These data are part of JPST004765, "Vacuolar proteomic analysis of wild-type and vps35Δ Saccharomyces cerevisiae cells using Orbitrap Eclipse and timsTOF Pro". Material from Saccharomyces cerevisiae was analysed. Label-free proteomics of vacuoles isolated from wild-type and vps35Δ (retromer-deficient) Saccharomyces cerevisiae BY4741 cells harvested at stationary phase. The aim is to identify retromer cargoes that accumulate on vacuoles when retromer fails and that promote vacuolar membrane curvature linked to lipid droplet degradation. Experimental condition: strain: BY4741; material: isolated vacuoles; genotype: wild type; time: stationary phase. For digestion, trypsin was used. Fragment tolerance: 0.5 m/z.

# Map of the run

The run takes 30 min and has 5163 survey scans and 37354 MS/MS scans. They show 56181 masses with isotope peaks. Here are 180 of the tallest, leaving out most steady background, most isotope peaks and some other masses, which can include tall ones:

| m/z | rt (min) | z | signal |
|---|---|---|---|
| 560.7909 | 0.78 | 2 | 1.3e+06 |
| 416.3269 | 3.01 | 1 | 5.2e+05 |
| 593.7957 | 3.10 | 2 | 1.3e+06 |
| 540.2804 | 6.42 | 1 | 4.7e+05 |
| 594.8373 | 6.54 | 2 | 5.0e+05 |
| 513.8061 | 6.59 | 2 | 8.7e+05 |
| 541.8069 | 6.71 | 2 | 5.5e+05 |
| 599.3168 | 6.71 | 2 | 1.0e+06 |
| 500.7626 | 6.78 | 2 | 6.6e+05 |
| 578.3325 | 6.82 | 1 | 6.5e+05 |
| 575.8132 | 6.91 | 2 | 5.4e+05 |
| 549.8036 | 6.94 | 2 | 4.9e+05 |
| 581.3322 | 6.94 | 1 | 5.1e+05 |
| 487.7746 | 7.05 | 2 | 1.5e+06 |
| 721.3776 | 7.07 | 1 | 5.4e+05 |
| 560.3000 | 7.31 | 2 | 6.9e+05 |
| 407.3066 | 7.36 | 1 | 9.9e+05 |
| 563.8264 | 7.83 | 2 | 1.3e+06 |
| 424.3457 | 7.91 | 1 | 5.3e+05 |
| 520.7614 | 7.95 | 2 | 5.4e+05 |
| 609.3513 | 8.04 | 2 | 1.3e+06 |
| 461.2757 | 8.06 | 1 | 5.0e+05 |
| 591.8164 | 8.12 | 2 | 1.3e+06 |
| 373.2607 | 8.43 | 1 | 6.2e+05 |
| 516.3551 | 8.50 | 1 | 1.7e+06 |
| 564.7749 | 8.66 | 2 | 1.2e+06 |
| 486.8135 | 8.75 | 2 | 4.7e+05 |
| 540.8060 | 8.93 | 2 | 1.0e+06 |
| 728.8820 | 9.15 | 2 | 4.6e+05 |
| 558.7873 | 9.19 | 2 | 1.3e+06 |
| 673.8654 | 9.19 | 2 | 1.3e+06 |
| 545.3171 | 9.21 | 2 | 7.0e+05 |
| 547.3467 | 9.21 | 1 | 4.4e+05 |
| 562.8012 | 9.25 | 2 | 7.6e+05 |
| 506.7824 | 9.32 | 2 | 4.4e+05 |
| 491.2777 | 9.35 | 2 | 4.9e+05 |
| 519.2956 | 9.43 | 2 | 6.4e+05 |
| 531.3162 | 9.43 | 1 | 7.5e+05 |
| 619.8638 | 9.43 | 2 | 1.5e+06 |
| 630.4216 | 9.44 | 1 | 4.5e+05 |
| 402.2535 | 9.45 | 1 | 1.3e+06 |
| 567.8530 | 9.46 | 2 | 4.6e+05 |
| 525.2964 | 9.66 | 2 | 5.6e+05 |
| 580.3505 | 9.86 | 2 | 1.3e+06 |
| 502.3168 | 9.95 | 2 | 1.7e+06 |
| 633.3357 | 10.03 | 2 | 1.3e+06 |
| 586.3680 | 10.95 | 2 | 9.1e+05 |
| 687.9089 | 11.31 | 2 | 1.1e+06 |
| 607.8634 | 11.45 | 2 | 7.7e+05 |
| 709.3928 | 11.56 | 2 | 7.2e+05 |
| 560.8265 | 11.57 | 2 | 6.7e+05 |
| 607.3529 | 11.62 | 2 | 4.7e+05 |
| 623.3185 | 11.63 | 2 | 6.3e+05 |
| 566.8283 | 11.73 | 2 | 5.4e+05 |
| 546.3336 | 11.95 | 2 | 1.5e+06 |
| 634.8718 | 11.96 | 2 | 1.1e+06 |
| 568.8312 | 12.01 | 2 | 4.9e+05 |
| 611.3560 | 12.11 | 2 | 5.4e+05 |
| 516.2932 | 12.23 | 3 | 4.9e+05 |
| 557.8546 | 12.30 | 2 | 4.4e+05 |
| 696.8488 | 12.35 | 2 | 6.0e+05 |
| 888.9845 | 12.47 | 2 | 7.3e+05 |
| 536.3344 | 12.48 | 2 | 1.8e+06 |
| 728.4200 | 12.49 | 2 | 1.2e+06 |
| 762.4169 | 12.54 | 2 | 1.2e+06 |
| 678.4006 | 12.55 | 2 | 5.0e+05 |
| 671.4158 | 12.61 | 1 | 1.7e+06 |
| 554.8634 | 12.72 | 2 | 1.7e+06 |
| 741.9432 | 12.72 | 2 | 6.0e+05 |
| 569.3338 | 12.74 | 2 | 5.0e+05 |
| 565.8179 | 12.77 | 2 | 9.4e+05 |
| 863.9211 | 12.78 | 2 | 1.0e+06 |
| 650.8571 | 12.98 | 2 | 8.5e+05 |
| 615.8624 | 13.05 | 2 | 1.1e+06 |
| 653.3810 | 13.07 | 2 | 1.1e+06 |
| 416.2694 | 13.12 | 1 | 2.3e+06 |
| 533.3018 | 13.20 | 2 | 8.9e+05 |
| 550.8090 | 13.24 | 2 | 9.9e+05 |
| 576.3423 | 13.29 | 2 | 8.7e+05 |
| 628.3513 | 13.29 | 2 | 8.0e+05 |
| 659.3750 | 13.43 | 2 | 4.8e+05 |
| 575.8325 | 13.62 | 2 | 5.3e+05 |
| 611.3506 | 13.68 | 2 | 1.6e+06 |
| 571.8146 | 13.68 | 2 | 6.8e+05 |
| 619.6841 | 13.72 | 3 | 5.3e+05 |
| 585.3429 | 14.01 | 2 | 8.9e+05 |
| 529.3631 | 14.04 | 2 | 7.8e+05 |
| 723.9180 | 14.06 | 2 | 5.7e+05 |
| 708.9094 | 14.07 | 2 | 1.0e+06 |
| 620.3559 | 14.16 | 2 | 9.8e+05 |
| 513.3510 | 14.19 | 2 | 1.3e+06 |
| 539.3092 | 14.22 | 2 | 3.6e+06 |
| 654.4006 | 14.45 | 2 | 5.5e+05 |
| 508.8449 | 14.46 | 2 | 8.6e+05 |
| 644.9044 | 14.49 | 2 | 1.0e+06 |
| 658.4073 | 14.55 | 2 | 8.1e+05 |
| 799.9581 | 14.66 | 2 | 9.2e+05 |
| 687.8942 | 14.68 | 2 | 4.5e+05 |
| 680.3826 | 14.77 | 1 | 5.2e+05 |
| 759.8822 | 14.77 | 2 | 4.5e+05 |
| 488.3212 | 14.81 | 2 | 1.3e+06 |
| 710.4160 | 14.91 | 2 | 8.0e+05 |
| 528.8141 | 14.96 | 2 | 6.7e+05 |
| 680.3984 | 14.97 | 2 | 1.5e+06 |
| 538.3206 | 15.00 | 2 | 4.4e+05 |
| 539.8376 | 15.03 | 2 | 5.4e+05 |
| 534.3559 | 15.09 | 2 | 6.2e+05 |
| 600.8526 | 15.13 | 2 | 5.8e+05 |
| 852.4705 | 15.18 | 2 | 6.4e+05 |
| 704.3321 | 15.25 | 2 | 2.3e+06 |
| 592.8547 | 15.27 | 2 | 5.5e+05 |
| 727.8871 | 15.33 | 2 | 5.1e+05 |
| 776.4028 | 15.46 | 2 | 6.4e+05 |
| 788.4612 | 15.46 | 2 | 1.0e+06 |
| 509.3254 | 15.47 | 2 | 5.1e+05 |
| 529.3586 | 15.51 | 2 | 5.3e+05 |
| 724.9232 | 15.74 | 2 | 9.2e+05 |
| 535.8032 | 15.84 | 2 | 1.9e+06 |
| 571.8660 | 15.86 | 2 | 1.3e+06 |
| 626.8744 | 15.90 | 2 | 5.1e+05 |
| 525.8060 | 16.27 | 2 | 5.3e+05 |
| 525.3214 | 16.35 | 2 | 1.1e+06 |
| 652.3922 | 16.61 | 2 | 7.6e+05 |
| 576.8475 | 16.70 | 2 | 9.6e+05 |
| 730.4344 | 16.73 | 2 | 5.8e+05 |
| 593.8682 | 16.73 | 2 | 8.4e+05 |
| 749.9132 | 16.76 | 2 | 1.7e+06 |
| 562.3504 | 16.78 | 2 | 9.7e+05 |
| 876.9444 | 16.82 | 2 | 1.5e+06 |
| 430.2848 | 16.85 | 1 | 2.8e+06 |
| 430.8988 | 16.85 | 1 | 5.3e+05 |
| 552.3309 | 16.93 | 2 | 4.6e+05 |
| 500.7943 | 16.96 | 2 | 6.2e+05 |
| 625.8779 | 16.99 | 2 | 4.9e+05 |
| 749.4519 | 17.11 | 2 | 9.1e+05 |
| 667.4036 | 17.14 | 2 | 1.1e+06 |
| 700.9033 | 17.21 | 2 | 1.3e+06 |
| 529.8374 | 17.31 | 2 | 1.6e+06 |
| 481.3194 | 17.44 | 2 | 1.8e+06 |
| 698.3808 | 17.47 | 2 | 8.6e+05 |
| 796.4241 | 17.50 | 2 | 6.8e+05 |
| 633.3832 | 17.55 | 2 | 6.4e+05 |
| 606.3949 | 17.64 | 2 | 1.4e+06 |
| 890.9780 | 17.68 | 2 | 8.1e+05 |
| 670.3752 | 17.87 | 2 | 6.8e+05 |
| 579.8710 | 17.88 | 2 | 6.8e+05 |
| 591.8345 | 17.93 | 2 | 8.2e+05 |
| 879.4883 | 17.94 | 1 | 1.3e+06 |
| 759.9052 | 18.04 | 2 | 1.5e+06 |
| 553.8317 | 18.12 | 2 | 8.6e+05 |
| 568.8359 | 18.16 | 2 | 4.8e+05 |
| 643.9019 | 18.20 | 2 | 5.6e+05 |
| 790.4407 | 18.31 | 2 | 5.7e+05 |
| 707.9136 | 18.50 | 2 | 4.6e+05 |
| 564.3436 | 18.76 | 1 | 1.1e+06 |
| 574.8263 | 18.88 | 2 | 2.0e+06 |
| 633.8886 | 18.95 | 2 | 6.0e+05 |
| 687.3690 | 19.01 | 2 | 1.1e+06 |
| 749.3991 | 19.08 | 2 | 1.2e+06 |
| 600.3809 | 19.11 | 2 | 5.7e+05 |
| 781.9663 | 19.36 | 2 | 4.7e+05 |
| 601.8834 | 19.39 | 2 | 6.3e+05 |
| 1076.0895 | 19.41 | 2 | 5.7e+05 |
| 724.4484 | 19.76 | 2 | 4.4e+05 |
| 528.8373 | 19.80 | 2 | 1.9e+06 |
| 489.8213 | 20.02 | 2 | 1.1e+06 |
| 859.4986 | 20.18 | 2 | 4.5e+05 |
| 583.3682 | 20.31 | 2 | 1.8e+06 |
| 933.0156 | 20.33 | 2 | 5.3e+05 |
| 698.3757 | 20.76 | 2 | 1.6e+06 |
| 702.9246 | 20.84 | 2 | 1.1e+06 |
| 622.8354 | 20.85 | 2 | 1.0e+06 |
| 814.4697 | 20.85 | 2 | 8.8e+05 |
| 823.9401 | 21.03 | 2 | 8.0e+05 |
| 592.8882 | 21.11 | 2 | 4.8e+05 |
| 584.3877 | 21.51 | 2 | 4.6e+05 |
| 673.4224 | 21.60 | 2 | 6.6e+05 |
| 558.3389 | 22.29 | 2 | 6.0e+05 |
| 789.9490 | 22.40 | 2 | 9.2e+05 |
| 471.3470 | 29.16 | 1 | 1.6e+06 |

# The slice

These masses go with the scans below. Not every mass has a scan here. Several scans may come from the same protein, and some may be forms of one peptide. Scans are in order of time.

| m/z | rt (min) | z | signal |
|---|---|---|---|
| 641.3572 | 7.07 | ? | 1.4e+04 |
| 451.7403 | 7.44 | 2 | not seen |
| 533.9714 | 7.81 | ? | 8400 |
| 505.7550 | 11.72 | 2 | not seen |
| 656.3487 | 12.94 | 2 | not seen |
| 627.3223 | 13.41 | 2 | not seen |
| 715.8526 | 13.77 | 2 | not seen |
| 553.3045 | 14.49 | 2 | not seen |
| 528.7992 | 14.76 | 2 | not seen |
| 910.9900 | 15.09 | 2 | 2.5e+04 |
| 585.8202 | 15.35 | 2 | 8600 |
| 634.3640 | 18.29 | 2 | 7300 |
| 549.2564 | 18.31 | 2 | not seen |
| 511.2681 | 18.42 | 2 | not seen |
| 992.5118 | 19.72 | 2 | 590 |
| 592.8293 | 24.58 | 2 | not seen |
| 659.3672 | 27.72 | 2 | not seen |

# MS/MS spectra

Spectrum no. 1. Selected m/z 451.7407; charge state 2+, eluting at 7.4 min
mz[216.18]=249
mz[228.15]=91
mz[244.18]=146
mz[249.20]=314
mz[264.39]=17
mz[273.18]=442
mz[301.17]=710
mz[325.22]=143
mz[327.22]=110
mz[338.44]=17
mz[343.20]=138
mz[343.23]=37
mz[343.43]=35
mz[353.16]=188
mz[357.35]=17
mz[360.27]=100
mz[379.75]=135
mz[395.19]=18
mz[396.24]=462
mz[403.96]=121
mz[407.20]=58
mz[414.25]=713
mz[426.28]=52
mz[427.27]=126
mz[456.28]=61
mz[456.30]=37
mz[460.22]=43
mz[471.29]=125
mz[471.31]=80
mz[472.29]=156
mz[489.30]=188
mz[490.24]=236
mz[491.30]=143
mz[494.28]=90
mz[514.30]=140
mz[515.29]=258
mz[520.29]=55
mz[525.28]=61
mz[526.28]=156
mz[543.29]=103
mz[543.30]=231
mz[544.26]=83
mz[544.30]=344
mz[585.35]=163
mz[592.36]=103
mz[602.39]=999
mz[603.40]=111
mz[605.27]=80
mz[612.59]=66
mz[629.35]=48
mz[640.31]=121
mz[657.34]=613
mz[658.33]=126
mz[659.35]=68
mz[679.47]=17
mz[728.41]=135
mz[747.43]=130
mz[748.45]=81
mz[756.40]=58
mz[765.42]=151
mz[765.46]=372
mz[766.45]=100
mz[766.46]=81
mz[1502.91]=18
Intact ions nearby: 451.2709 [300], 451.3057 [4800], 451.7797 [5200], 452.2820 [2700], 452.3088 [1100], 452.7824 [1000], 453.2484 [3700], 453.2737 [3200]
Best candidate: HYIENVK, near certain
From: Peptidyl-prolyl cis-trans isomerase D (CPR5, P35176)
Labelled peaks: 360.27: y3, 489.30: y4, 602.39: y5, 765.46: y6, 301.17: b2, 414.25: b3, 543.30: b4, 657.34: b5, 756.40: b6, 228.15: y2-H2O, 343.20: y3-NH3, 471.29: y4-H2O, 472.29: y4-NH3, 585.35: y5-NH3, 747.43: y6-H2O, 396.24: b3-H2O, 525.28: b4-H2O, 640.31: b5-NH3, 273.18: a2, 515.29: a4, 629.35: a5, 728.41: a6, 544.26: b4 M+1, 603.40: y5 M+1, 658.33: b5 M+1, 766.45: y6 M+1

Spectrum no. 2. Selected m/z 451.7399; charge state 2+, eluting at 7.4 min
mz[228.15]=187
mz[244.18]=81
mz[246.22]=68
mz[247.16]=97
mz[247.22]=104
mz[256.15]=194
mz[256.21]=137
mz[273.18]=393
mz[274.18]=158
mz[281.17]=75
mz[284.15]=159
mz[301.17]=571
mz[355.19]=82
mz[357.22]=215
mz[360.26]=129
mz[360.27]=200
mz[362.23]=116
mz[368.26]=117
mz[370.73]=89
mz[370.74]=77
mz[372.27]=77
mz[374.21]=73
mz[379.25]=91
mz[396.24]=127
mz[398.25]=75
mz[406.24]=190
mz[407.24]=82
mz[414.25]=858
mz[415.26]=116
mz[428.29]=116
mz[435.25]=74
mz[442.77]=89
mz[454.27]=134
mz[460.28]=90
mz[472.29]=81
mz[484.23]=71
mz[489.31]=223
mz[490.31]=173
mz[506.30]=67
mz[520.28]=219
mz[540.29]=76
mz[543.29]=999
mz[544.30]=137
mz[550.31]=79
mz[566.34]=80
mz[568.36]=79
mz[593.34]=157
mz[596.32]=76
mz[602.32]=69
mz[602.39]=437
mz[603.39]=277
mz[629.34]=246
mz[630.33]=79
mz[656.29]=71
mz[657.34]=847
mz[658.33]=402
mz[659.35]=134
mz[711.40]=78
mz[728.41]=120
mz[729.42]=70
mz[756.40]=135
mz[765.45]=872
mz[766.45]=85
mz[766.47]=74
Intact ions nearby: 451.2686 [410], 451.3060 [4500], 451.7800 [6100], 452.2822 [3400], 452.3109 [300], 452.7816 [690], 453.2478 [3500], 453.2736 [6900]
The same precursor as scan 1 and at about the same time. Shared peaks include that scan's b3, b4, b5, b6, y3, y4, y5 and y6.
Best candidate: HYIENVK, near certain
From: Peptidyl-prolyl cis-trans isomerase D (CPR5, P35176)
Labelled peaks: 246.22: y2, 360.27: y3, 489.31: y4, 602.39: y5, 765.45: y6, 301.17: b2, 414.25: b3, 543.29: b4, 657.34: b5, 756.40: b6, 472.29: y4-NH3, 396.24: b3-H2O, 273.18: a2, 442.77: p-H2O²⁺, 415.26: b3 M+1, 544.30: b4 M+1, 658.33: b5 M+1, 766.45: y6 M+1

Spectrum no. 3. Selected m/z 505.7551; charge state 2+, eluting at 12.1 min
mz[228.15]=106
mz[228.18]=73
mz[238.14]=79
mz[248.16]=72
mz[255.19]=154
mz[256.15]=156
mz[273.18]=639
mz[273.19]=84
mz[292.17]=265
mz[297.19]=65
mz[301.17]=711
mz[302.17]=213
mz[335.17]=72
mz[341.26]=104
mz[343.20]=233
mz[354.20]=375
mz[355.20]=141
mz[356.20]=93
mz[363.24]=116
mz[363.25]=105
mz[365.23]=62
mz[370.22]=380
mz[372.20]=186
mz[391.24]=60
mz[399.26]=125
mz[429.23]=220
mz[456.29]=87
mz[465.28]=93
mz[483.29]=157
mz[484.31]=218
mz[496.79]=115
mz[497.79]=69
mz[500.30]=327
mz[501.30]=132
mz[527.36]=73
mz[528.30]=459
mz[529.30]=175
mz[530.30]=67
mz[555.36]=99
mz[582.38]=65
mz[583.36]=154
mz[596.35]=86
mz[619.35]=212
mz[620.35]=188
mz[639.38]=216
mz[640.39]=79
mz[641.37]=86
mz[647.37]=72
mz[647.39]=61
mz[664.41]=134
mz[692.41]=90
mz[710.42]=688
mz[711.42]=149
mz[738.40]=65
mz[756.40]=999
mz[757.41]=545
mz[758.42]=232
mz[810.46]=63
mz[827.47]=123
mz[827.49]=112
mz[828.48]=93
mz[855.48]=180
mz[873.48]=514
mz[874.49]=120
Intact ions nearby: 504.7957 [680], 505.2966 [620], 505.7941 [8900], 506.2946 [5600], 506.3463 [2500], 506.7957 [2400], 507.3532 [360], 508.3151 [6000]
Best candidate: HYAGVLDVH, near certain
From: Glucose-6-phosphate isomerase (PGI1, P12709)
Labelled peaks: 255.19: y2, 370.22: y3, 483.29: y4, 582.38: y5, 639.38: y6, 710.42: y7, 873.48: y8, 301.17: b2, 372.20: b3, 429.23: b4, 528.30: b5, 641.37: b6, 756.40: b7, 855.48: b8, 238.14: y2-NH3, 465.28: y4-H2O, 692.41: y7-H2O, 354.20: b3-H2O, 738.40: b7-H2O, 273.18: a2, 827.47: a8, 496.79: p-H2O²⁺, 529.30: b5 M+1, 640.39: y6 M+1, 711.42: y7 M+1, 757.41: b7 M+1, 874.49: y8 M+1

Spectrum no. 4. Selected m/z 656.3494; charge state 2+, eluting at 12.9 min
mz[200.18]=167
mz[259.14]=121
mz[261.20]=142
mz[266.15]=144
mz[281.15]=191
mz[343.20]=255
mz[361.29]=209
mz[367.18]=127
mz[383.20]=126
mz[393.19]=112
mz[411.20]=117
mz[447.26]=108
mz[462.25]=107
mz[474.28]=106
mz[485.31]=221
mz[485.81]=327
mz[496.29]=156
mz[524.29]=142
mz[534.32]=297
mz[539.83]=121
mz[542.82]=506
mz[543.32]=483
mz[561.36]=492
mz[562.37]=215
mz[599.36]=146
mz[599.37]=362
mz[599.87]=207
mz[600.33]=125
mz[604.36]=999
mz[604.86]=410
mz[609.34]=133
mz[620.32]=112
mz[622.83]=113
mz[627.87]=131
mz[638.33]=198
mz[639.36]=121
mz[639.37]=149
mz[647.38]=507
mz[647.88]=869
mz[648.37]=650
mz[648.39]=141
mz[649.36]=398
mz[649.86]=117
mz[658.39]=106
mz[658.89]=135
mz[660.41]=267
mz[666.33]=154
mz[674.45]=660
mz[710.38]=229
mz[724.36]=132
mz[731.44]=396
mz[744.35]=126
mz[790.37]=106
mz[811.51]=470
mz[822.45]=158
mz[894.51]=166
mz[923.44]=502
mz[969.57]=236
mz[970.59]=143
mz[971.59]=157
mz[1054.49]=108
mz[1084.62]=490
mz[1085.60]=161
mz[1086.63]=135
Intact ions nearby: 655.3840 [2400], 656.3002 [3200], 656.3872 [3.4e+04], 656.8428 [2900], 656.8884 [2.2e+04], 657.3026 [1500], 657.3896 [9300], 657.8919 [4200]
Best candidate: NIDGTHIAETLK, near certain
From: Glucose-6-phosphate isomerase (PGI1, P12709)
Labelled peaks: 361.29: y3, 561.36: y5, 674.45: y6, 811.51: y7, 969.57: y9, 485.31: y9²⁺, 1084.62: y10, 542.82: y10²⁺, 599.37: y11²⁺, 343.20: b3, 638.33: b6, 822.45: b8, 894.51: y8-H2O, 383.20: b4-NH3, 620.32: b6-H2O, 200.18: a2, 647.38: p-H2O²⁺, 562.37: y5 M+1, 970.59: y9 M+1, 1085.60: y10 M+1

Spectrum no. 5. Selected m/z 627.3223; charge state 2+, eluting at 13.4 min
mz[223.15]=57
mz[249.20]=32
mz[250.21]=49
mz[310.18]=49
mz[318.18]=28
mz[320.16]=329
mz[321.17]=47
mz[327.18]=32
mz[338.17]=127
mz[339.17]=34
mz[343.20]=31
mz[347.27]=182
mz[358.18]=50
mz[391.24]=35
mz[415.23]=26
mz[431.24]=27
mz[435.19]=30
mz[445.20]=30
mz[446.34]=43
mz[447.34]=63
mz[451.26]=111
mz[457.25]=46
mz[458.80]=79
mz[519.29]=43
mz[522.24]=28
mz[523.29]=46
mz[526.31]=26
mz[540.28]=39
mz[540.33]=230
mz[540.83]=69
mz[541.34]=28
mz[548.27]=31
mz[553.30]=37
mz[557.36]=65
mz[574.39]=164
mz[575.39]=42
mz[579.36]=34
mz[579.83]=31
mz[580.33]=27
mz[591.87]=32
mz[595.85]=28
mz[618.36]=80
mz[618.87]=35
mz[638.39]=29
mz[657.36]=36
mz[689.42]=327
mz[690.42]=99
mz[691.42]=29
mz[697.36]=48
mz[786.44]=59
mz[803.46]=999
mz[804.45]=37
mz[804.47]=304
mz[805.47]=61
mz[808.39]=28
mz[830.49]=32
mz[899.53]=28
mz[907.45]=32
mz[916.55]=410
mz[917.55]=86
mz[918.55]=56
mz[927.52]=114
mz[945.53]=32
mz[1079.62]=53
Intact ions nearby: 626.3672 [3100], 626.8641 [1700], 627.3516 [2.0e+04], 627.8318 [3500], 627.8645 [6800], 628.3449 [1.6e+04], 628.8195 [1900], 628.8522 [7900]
Best candidate: SSYLNDQVSIK, near certain
From: ER membrane protein complex subunit 1 (EMC1, P25574)
Labelled peaks: 347.27: y3, 446.34: y4, 574.39: y5, 689.42: y6, 803.46: y7, 916.55: y8, 458.80: y8²⁺, 1079.62: y9, 540.33: y9²⁺, 338.17: b3, 451.26: b4, 808.39: b7, 907.45: b8, 557.36: y5-NH3, 786.44: y7-NH3, 899.53: y8-NH3, 320.16: b3-H2O, 548.27: b5-NH3, 310.18: a3, 618.36: p-H2O²⁺, 575.39: y5 M+1, 690.42: y6 M+1, 804.45: y7 M+1, 917.55: y8 M+1

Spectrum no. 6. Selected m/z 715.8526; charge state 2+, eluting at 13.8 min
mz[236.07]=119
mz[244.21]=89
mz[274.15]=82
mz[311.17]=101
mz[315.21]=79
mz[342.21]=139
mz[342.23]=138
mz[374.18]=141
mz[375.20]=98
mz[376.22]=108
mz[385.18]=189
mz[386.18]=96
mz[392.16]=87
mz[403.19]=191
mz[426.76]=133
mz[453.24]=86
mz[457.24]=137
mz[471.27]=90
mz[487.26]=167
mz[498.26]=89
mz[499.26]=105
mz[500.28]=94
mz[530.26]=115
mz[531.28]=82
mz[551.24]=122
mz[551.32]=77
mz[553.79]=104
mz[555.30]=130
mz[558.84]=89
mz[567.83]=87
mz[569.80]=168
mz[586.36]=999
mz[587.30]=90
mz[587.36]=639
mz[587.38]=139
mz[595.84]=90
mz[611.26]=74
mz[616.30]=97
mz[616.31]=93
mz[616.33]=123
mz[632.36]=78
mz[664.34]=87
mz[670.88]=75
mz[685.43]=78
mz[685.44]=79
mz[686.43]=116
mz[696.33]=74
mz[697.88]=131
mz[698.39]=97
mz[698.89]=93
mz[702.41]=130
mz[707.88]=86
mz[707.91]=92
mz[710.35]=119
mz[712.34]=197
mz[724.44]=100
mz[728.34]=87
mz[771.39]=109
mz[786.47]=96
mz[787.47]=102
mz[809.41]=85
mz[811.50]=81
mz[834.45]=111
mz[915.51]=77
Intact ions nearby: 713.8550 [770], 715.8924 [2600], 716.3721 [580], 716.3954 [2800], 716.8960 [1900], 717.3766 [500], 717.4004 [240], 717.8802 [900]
Best candidate: ESGELETVPLDNK, near certain
From: Peptidyl-prolyl cis-trans isomerase D (CPR5, P35176)
Labelled peaks: 376.22: y3, 586.36: y5, 685.44: y6, 786.47: y7, 915.51: y8, 274.15: b3, 403.19: b4, 244.21: y2-NH3, 471.27: y4-H2O, 385.18: b4-H2O, 498.26: b5-H2O, 728.34: b7-H2O, 587.30: y5 M+1

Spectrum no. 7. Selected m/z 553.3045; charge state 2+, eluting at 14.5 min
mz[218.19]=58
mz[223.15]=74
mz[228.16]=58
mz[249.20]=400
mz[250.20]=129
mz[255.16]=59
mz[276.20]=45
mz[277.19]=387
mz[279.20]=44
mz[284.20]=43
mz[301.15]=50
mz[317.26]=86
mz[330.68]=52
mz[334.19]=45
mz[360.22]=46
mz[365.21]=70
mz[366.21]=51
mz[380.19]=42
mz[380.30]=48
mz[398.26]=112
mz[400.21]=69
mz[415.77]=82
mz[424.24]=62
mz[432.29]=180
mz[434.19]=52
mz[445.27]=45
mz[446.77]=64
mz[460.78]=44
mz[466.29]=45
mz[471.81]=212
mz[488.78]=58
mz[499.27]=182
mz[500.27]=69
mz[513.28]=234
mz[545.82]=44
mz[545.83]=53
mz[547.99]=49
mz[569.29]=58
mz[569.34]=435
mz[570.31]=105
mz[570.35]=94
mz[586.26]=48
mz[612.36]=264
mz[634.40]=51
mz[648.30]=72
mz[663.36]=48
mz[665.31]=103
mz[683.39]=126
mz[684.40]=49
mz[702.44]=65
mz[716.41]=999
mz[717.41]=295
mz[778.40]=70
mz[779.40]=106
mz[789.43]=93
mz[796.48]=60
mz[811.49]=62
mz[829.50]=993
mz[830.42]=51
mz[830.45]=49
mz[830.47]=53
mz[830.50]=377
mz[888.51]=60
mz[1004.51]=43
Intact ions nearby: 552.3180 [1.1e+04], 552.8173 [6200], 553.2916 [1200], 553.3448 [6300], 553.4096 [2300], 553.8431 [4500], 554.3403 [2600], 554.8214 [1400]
Best candidate: YIIFHDVAK, near certain
From: Uncharacterized oxidoreductase YKL107W (YKL107W, P34251)
Labelled peaks: 218.19: y2, 317.26: y3, 432.29: y4, 569.34: y5, 716.41: y6, 829.50: y7, 471.81: y8²⁺, 277.19: b2, 789.43: b6, 888.51: b7, 811.49: y7-H2O, 249.20: a2, 570.31: y5 M+1, 717.41: y6 M+1, 830.42: y7 M+1

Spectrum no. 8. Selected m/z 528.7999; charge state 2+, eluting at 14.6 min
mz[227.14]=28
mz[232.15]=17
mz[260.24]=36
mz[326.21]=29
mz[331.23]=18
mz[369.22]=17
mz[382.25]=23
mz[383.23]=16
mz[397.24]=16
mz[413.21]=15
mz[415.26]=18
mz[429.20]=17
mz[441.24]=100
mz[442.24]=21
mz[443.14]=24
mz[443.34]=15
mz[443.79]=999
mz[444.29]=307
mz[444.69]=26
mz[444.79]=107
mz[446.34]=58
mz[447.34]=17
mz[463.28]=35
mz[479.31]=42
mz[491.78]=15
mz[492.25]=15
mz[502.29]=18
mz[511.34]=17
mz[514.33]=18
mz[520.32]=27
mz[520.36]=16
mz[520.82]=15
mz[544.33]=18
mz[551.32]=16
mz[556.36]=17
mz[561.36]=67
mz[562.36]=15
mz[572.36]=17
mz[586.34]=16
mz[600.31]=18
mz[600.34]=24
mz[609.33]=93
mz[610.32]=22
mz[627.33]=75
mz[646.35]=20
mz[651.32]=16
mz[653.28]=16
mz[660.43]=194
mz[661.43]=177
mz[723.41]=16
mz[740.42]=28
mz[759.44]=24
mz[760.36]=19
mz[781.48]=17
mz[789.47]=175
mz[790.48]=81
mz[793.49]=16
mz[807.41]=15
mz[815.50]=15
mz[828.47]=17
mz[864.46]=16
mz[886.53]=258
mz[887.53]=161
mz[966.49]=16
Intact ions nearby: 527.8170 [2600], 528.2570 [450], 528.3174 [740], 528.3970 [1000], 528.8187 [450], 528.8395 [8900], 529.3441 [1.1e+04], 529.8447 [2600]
Best candidate: VAPEVDSVLK, near certain
From: Glucose-6-phosphate isomerase (PGI1, P12709)
Labelled peaks: 260.24: y2, 446.34: y4, 561.36: y5, 660.43: y6, 789.47: y7, 886.53: y8, 443.79: y8²⁺, 447.34: y4 M+1, 562.36: y5 M+1, 790.48: y7 M+1, 887.53: y8 M+1

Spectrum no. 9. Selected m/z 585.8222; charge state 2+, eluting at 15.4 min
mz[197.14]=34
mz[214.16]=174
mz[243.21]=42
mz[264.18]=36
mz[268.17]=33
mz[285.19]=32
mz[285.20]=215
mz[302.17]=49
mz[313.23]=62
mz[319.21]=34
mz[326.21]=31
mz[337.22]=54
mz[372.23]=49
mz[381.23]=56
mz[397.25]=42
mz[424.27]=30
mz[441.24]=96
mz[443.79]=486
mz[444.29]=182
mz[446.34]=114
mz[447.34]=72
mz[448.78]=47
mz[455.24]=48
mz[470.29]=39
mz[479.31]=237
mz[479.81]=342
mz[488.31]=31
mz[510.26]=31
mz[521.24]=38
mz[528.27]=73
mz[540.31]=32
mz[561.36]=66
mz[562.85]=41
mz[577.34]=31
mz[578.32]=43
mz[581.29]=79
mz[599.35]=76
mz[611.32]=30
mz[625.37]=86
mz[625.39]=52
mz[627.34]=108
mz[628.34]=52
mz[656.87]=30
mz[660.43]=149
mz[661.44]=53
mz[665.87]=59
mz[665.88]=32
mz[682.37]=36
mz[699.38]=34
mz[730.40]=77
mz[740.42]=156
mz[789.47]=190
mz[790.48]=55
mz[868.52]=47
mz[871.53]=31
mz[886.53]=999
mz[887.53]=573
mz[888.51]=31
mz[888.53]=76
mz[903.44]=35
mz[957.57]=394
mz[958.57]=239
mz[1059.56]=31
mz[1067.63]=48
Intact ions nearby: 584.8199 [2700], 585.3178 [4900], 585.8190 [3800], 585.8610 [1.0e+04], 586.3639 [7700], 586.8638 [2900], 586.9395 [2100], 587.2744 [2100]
Relative to scan 8, this peptide measures about 114.04 Da heavier. The peaks in common include that scan's y4, y5, y6, y7, y8 and y8²⁺.
Best candidate: NVAPEVDSVLK, near certain
From: Glucose-6-phosphate isomerase (PGI1, P12709)
Labelled peaks: 446.34: y4, 561.36: y5, 660.43: y6, 789.47: y7, 886.53: y8, 443.79: y8²⁺, 957.57: y9, 479.31: y9²⁺, 214.16: b2, 285.20: b3, 243.21: y2-NH3, 868.52: y8-H2O, 197.14: b2-NH3, 268.17: b3-NH3, 661.44: y6 M+1, 790.48: y7 M+1, 887.53: y8 M+1, 958.57: y9 M+1

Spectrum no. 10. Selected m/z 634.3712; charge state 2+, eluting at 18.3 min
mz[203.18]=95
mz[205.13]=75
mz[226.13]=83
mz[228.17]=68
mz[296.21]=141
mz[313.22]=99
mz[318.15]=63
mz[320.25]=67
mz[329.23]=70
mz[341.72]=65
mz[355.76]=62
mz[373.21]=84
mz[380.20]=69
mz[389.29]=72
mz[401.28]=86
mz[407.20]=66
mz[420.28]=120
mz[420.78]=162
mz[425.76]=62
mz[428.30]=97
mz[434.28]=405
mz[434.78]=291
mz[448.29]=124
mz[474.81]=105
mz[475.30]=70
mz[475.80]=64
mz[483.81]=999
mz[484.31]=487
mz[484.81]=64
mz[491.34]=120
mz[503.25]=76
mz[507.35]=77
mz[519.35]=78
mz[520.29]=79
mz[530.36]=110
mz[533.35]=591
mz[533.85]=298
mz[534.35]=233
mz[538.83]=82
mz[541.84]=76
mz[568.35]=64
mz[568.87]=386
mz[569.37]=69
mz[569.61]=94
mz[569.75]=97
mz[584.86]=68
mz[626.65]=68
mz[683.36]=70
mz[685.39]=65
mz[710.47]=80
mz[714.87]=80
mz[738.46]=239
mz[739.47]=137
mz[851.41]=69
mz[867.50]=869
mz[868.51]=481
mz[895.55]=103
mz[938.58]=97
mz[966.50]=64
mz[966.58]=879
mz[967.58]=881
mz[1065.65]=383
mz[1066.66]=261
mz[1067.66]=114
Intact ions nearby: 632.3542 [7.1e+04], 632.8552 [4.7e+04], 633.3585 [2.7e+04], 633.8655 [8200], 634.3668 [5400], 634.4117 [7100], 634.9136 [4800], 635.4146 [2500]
Best candidate: unknown

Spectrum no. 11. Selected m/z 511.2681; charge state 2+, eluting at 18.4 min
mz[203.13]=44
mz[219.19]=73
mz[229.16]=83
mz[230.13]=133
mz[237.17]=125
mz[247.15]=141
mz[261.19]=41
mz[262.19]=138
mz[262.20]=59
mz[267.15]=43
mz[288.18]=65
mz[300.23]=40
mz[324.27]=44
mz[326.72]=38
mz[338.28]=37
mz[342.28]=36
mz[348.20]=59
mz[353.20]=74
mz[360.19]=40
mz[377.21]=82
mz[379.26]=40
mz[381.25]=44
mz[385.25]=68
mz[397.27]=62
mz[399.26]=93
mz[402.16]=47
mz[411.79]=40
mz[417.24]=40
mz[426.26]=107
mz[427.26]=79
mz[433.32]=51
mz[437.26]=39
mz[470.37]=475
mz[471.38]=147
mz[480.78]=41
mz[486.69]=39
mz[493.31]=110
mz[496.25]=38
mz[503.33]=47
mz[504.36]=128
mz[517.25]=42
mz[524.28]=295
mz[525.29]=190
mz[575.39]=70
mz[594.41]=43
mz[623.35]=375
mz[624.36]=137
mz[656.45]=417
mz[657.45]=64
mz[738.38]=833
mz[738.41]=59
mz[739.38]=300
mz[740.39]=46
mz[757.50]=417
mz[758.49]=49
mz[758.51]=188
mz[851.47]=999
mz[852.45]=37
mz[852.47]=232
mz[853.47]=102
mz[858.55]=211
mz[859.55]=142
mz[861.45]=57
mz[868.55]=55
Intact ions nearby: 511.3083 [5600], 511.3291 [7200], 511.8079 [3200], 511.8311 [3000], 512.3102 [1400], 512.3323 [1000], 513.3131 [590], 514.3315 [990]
Best candidate: AVLDVFDSR, near certain
From: ER membrane protein complex subunit 1 (EMC1, P25574)
Labelled peaks: 262.19: y2, 377.21: y3, 524.28: y4, 623.35: y5, 738.38: y6, 851.47: y7, 426.26: y7²⁺, 399.26: b4, 360.19: y3-NH3, 381.25: b4-H2O, 624.36: y5 M+1, 852.45: y7 M+1

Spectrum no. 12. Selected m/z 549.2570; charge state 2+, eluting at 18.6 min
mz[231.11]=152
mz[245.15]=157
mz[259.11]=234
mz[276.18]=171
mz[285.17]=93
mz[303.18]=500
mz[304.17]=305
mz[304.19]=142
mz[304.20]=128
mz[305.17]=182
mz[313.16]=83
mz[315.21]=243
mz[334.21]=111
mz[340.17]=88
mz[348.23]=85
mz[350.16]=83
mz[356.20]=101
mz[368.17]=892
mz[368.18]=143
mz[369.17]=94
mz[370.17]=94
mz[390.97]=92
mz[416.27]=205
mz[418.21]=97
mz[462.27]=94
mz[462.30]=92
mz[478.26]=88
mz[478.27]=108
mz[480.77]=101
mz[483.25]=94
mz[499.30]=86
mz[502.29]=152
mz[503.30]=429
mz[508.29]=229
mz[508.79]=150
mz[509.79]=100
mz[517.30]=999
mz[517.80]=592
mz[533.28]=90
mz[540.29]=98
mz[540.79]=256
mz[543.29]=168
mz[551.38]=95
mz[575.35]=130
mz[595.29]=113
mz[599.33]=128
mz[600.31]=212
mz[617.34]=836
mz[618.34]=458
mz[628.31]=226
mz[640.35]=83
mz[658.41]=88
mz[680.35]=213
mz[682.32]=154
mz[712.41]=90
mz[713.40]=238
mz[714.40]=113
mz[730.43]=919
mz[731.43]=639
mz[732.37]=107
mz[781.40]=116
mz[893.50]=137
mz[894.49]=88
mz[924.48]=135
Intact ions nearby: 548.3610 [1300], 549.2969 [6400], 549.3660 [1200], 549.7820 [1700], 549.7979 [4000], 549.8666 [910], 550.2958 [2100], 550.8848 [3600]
Best candidate: M[+15.9949]GYLNSIFH, near certain
From: Peptidyl-prolyl cis-trans isomerase D (CPR5, P35176)
Labelled peaks: 303.18: y2, 416.27: y3, 503.30: y4, 617.34: y5, 730.43: y6, 893.50: y7, 368.17: b3, 595.29: b5, 682.32: b6, 285.17: y2-H2O, 599.33: y5-H2O, 600.31: y5-NH3, 712.41: y6-H2O, 713.40: y6-NH3, 350.16: b3-H2O, 924.48: b8-H2O, 340.17: a3, 540.29: p-H2O²⁺, 714.40: y6-NH3 M+1, 894.49: y7 M+1

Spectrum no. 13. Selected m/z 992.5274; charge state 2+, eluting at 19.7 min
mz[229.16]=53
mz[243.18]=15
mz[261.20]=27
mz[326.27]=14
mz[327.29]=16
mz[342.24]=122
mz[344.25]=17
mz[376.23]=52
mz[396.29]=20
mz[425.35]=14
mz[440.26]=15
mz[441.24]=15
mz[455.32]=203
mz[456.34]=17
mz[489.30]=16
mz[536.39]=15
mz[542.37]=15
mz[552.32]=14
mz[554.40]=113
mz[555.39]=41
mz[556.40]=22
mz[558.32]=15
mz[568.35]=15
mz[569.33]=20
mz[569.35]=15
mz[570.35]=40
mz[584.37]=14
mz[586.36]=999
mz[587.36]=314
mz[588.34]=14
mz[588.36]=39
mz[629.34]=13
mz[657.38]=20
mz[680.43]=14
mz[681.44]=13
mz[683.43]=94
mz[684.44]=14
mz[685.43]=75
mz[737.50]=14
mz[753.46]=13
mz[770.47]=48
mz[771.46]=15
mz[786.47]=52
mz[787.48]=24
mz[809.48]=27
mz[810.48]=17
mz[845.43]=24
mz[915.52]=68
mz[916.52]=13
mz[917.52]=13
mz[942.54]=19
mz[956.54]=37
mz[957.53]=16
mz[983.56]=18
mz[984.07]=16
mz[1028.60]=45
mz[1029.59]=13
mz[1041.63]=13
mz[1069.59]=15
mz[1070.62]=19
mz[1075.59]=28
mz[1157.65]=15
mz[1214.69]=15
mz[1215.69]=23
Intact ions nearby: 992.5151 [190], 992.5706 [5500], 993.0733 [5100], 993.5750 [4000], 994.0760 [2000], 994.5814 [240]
Against scan 6, the neutral mass is about 553.35 Da heavier. Recurring here: scan 6's y3, y5, y6, y7 and y8. Moved by the same mass: scan 6's b4 to 956.54 (b9 here).
Best candidate: EVIIVESGELETVPLDNK, near certain
From: Peptidyl-prolyl cis-trans isomerase D (CPR5, P35176)
Labelled peaks: 261.20: y2, 376.23: y3, 586.36: y5, 685.43: y6, 786.47: y7, 915.52: y8, 1028.60: y9, 229.16: b2, 342.24: b3, 455.32: b4, 554.40: b5, 683.43: b6, 770.47: b7, 956.54: b9, 570.35: y10-H2O²⁺, 809.48: b8-H2O, 456.34: b4 M+1, 555.39: b5 M+1, 587.36: y5 M+1, 684.44: b6 M+1, 771.46: b7 M+1, 787.48: y7 M+1, 810.48: b8-H2O M+1, 916.52: y8 M+1, 957.53: b9 M+1, 1029.59: y9 M+1

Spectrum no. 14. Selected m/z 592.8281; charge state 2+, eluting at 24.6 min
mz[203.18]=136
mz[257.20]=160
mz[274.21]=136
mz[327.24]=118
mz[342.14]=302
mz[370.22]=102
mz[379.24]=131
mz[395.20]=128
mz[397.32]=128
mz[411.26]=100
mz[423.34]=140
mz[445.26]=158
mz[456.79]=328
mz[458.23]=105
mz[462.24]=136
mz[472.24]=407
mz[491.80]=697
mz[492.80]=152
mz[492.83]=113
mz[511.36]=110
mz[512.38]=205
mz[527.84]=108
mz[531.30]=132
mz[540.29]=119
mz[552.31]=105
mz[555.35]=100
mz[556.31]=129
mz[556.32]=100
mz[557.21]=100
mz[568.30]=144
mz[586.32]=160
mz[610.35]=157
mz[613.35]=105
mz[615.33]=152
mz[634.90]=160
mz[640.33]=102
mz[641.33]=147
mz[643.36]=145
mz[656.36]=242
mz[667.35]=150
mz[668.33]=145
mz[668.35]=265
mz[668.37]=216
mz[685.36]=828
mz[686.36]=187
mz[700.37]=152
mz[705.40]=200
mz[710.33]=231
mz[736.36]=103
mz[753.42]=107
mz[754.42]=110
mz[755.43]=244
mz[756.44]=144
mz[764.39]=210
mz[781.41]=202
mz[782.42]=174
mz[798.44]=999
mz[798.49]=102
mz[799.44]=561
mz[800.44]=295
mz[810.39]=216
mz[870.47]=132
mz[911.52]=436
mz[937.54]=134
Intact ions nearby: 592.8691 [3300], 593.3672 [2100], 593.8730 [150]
Best candidate: NLVNDEIIAAL, near certain
From: Glucose-6-phosphate isomerase (PGI1, P12709)
Labelled peaks: 203.18: y2, 274.21: y3, 327.24: b3, 556.31: b5, 685.36: b6, 798.44: b7, 911.52: b8, 423.34: b4-H2O, 667.35: b6-H2O, 668.35: b6-NH3, 781.41: b7-NH3, 686.36: b6 M+1

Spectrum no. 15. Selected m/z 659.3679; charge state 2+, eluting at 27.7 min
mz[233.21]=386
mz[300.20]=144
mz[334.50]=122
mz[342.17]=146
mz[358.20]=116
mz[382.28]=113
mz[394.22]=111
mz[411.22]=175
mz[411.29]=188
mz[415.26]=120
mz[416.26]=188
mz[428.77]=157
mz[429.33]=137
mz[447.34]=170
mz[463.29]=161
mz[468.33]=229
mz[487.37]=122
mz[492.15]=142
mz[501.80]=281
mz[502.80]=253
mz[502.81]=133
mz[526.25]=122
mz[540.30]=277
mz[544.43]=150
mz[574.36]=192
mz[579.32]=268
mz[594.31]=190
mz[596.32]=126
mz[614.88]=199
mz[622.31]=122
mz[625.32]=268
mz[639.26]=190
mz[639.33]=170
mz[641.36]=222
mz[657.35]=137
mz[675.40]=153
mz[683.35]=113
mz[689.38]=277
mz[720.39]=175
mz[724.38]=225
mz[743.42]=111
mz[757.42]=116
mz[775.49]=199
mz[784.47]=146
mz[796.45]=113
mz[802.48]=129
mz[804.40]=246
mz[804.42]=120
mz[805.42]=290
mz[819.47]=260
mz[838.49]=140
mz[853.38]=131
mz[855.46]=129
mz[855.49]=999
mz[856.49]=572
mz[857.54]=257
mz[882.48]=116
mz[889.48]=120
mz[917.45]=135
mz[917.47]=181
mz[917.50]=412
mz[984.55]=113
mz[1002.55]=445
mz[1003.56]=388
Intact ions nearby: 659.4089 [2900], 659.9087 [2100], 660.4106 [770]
Best candidate: VVDPETTLFLIA, likely
From: Glucose-6-phosphate isomerase (PGI1, P12709), if the peptide is right
Labelled peaks: 463.29: y4, 411.29: b4, 540.30: b5, 641.36: b6, 855.49: b8, 1002.55: b9, 724.38: b7-H2O, 984.55: b9-H2O, 856.49: b8 M+1

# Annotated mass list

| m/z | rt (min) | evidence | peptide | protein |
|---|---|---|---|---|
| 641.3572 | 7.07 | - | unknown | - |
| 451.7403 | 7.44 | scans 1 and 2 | HYIENVK | CPR5 |
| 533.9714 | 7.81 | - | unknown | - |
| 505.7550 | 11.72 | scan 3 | HYAGVLDVH | PGI1 |
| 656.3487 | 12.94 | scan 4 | NIDGTHIAETLK | PGI1 |
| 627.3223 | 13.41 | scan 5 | SSYLNDQVSIK | EMC1 |
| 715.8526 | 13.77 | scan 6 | ESGELETVPLDNK | CPR5 |
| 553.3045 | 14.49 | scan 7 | YIIFHDVAK | YKL107W |
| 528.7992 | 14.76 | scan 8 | VAPEVDSVLK | PGI1 |
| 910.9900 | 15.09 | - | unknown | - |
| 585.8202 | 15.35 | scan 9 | NVAPEVDSVLK | PGI1 |
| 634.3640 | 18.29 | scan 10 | unknown | - |
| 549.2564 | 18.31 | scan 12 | M[+15.9949]GYLNSIFH | CPR5 |
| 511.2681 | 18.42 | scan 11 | AVLDVFDSR | EMC1 |
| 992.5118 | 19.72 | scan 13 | EVIIVESGELETVPLDNK | CPR5 |
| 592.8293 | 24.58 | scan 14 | NLVNDEIIAAL | PGI1 |
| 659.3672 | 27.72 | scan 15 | VVDPETTLFLIA (uncertain) | PGI1, if the peptide is right |

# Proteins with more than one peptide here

- Scans 1, 2, 6, 12 and 13: 4 peptides of Peptidyl-prolyl cis-trans isomerase D (CPR5, P35176). These scans cover residues 77-85, 171-177 and 187-204 of its 225 residues.
- Scans 3, 4, 8, 9 and 14: 5 peptides of Glucose-6-phosphate isomerase (PGI1, P12709). These scans cover residues 67-77, 126-136, 182-190 and 194-205 of its 554 residues. Scan 15 may belong here too.
- Scans 5 and 11: 2 peptides of ER membrane protein complex subunit 1 (EMC1, P25574). These scans cover residues 139-149 and 223-231 of its 760 residues.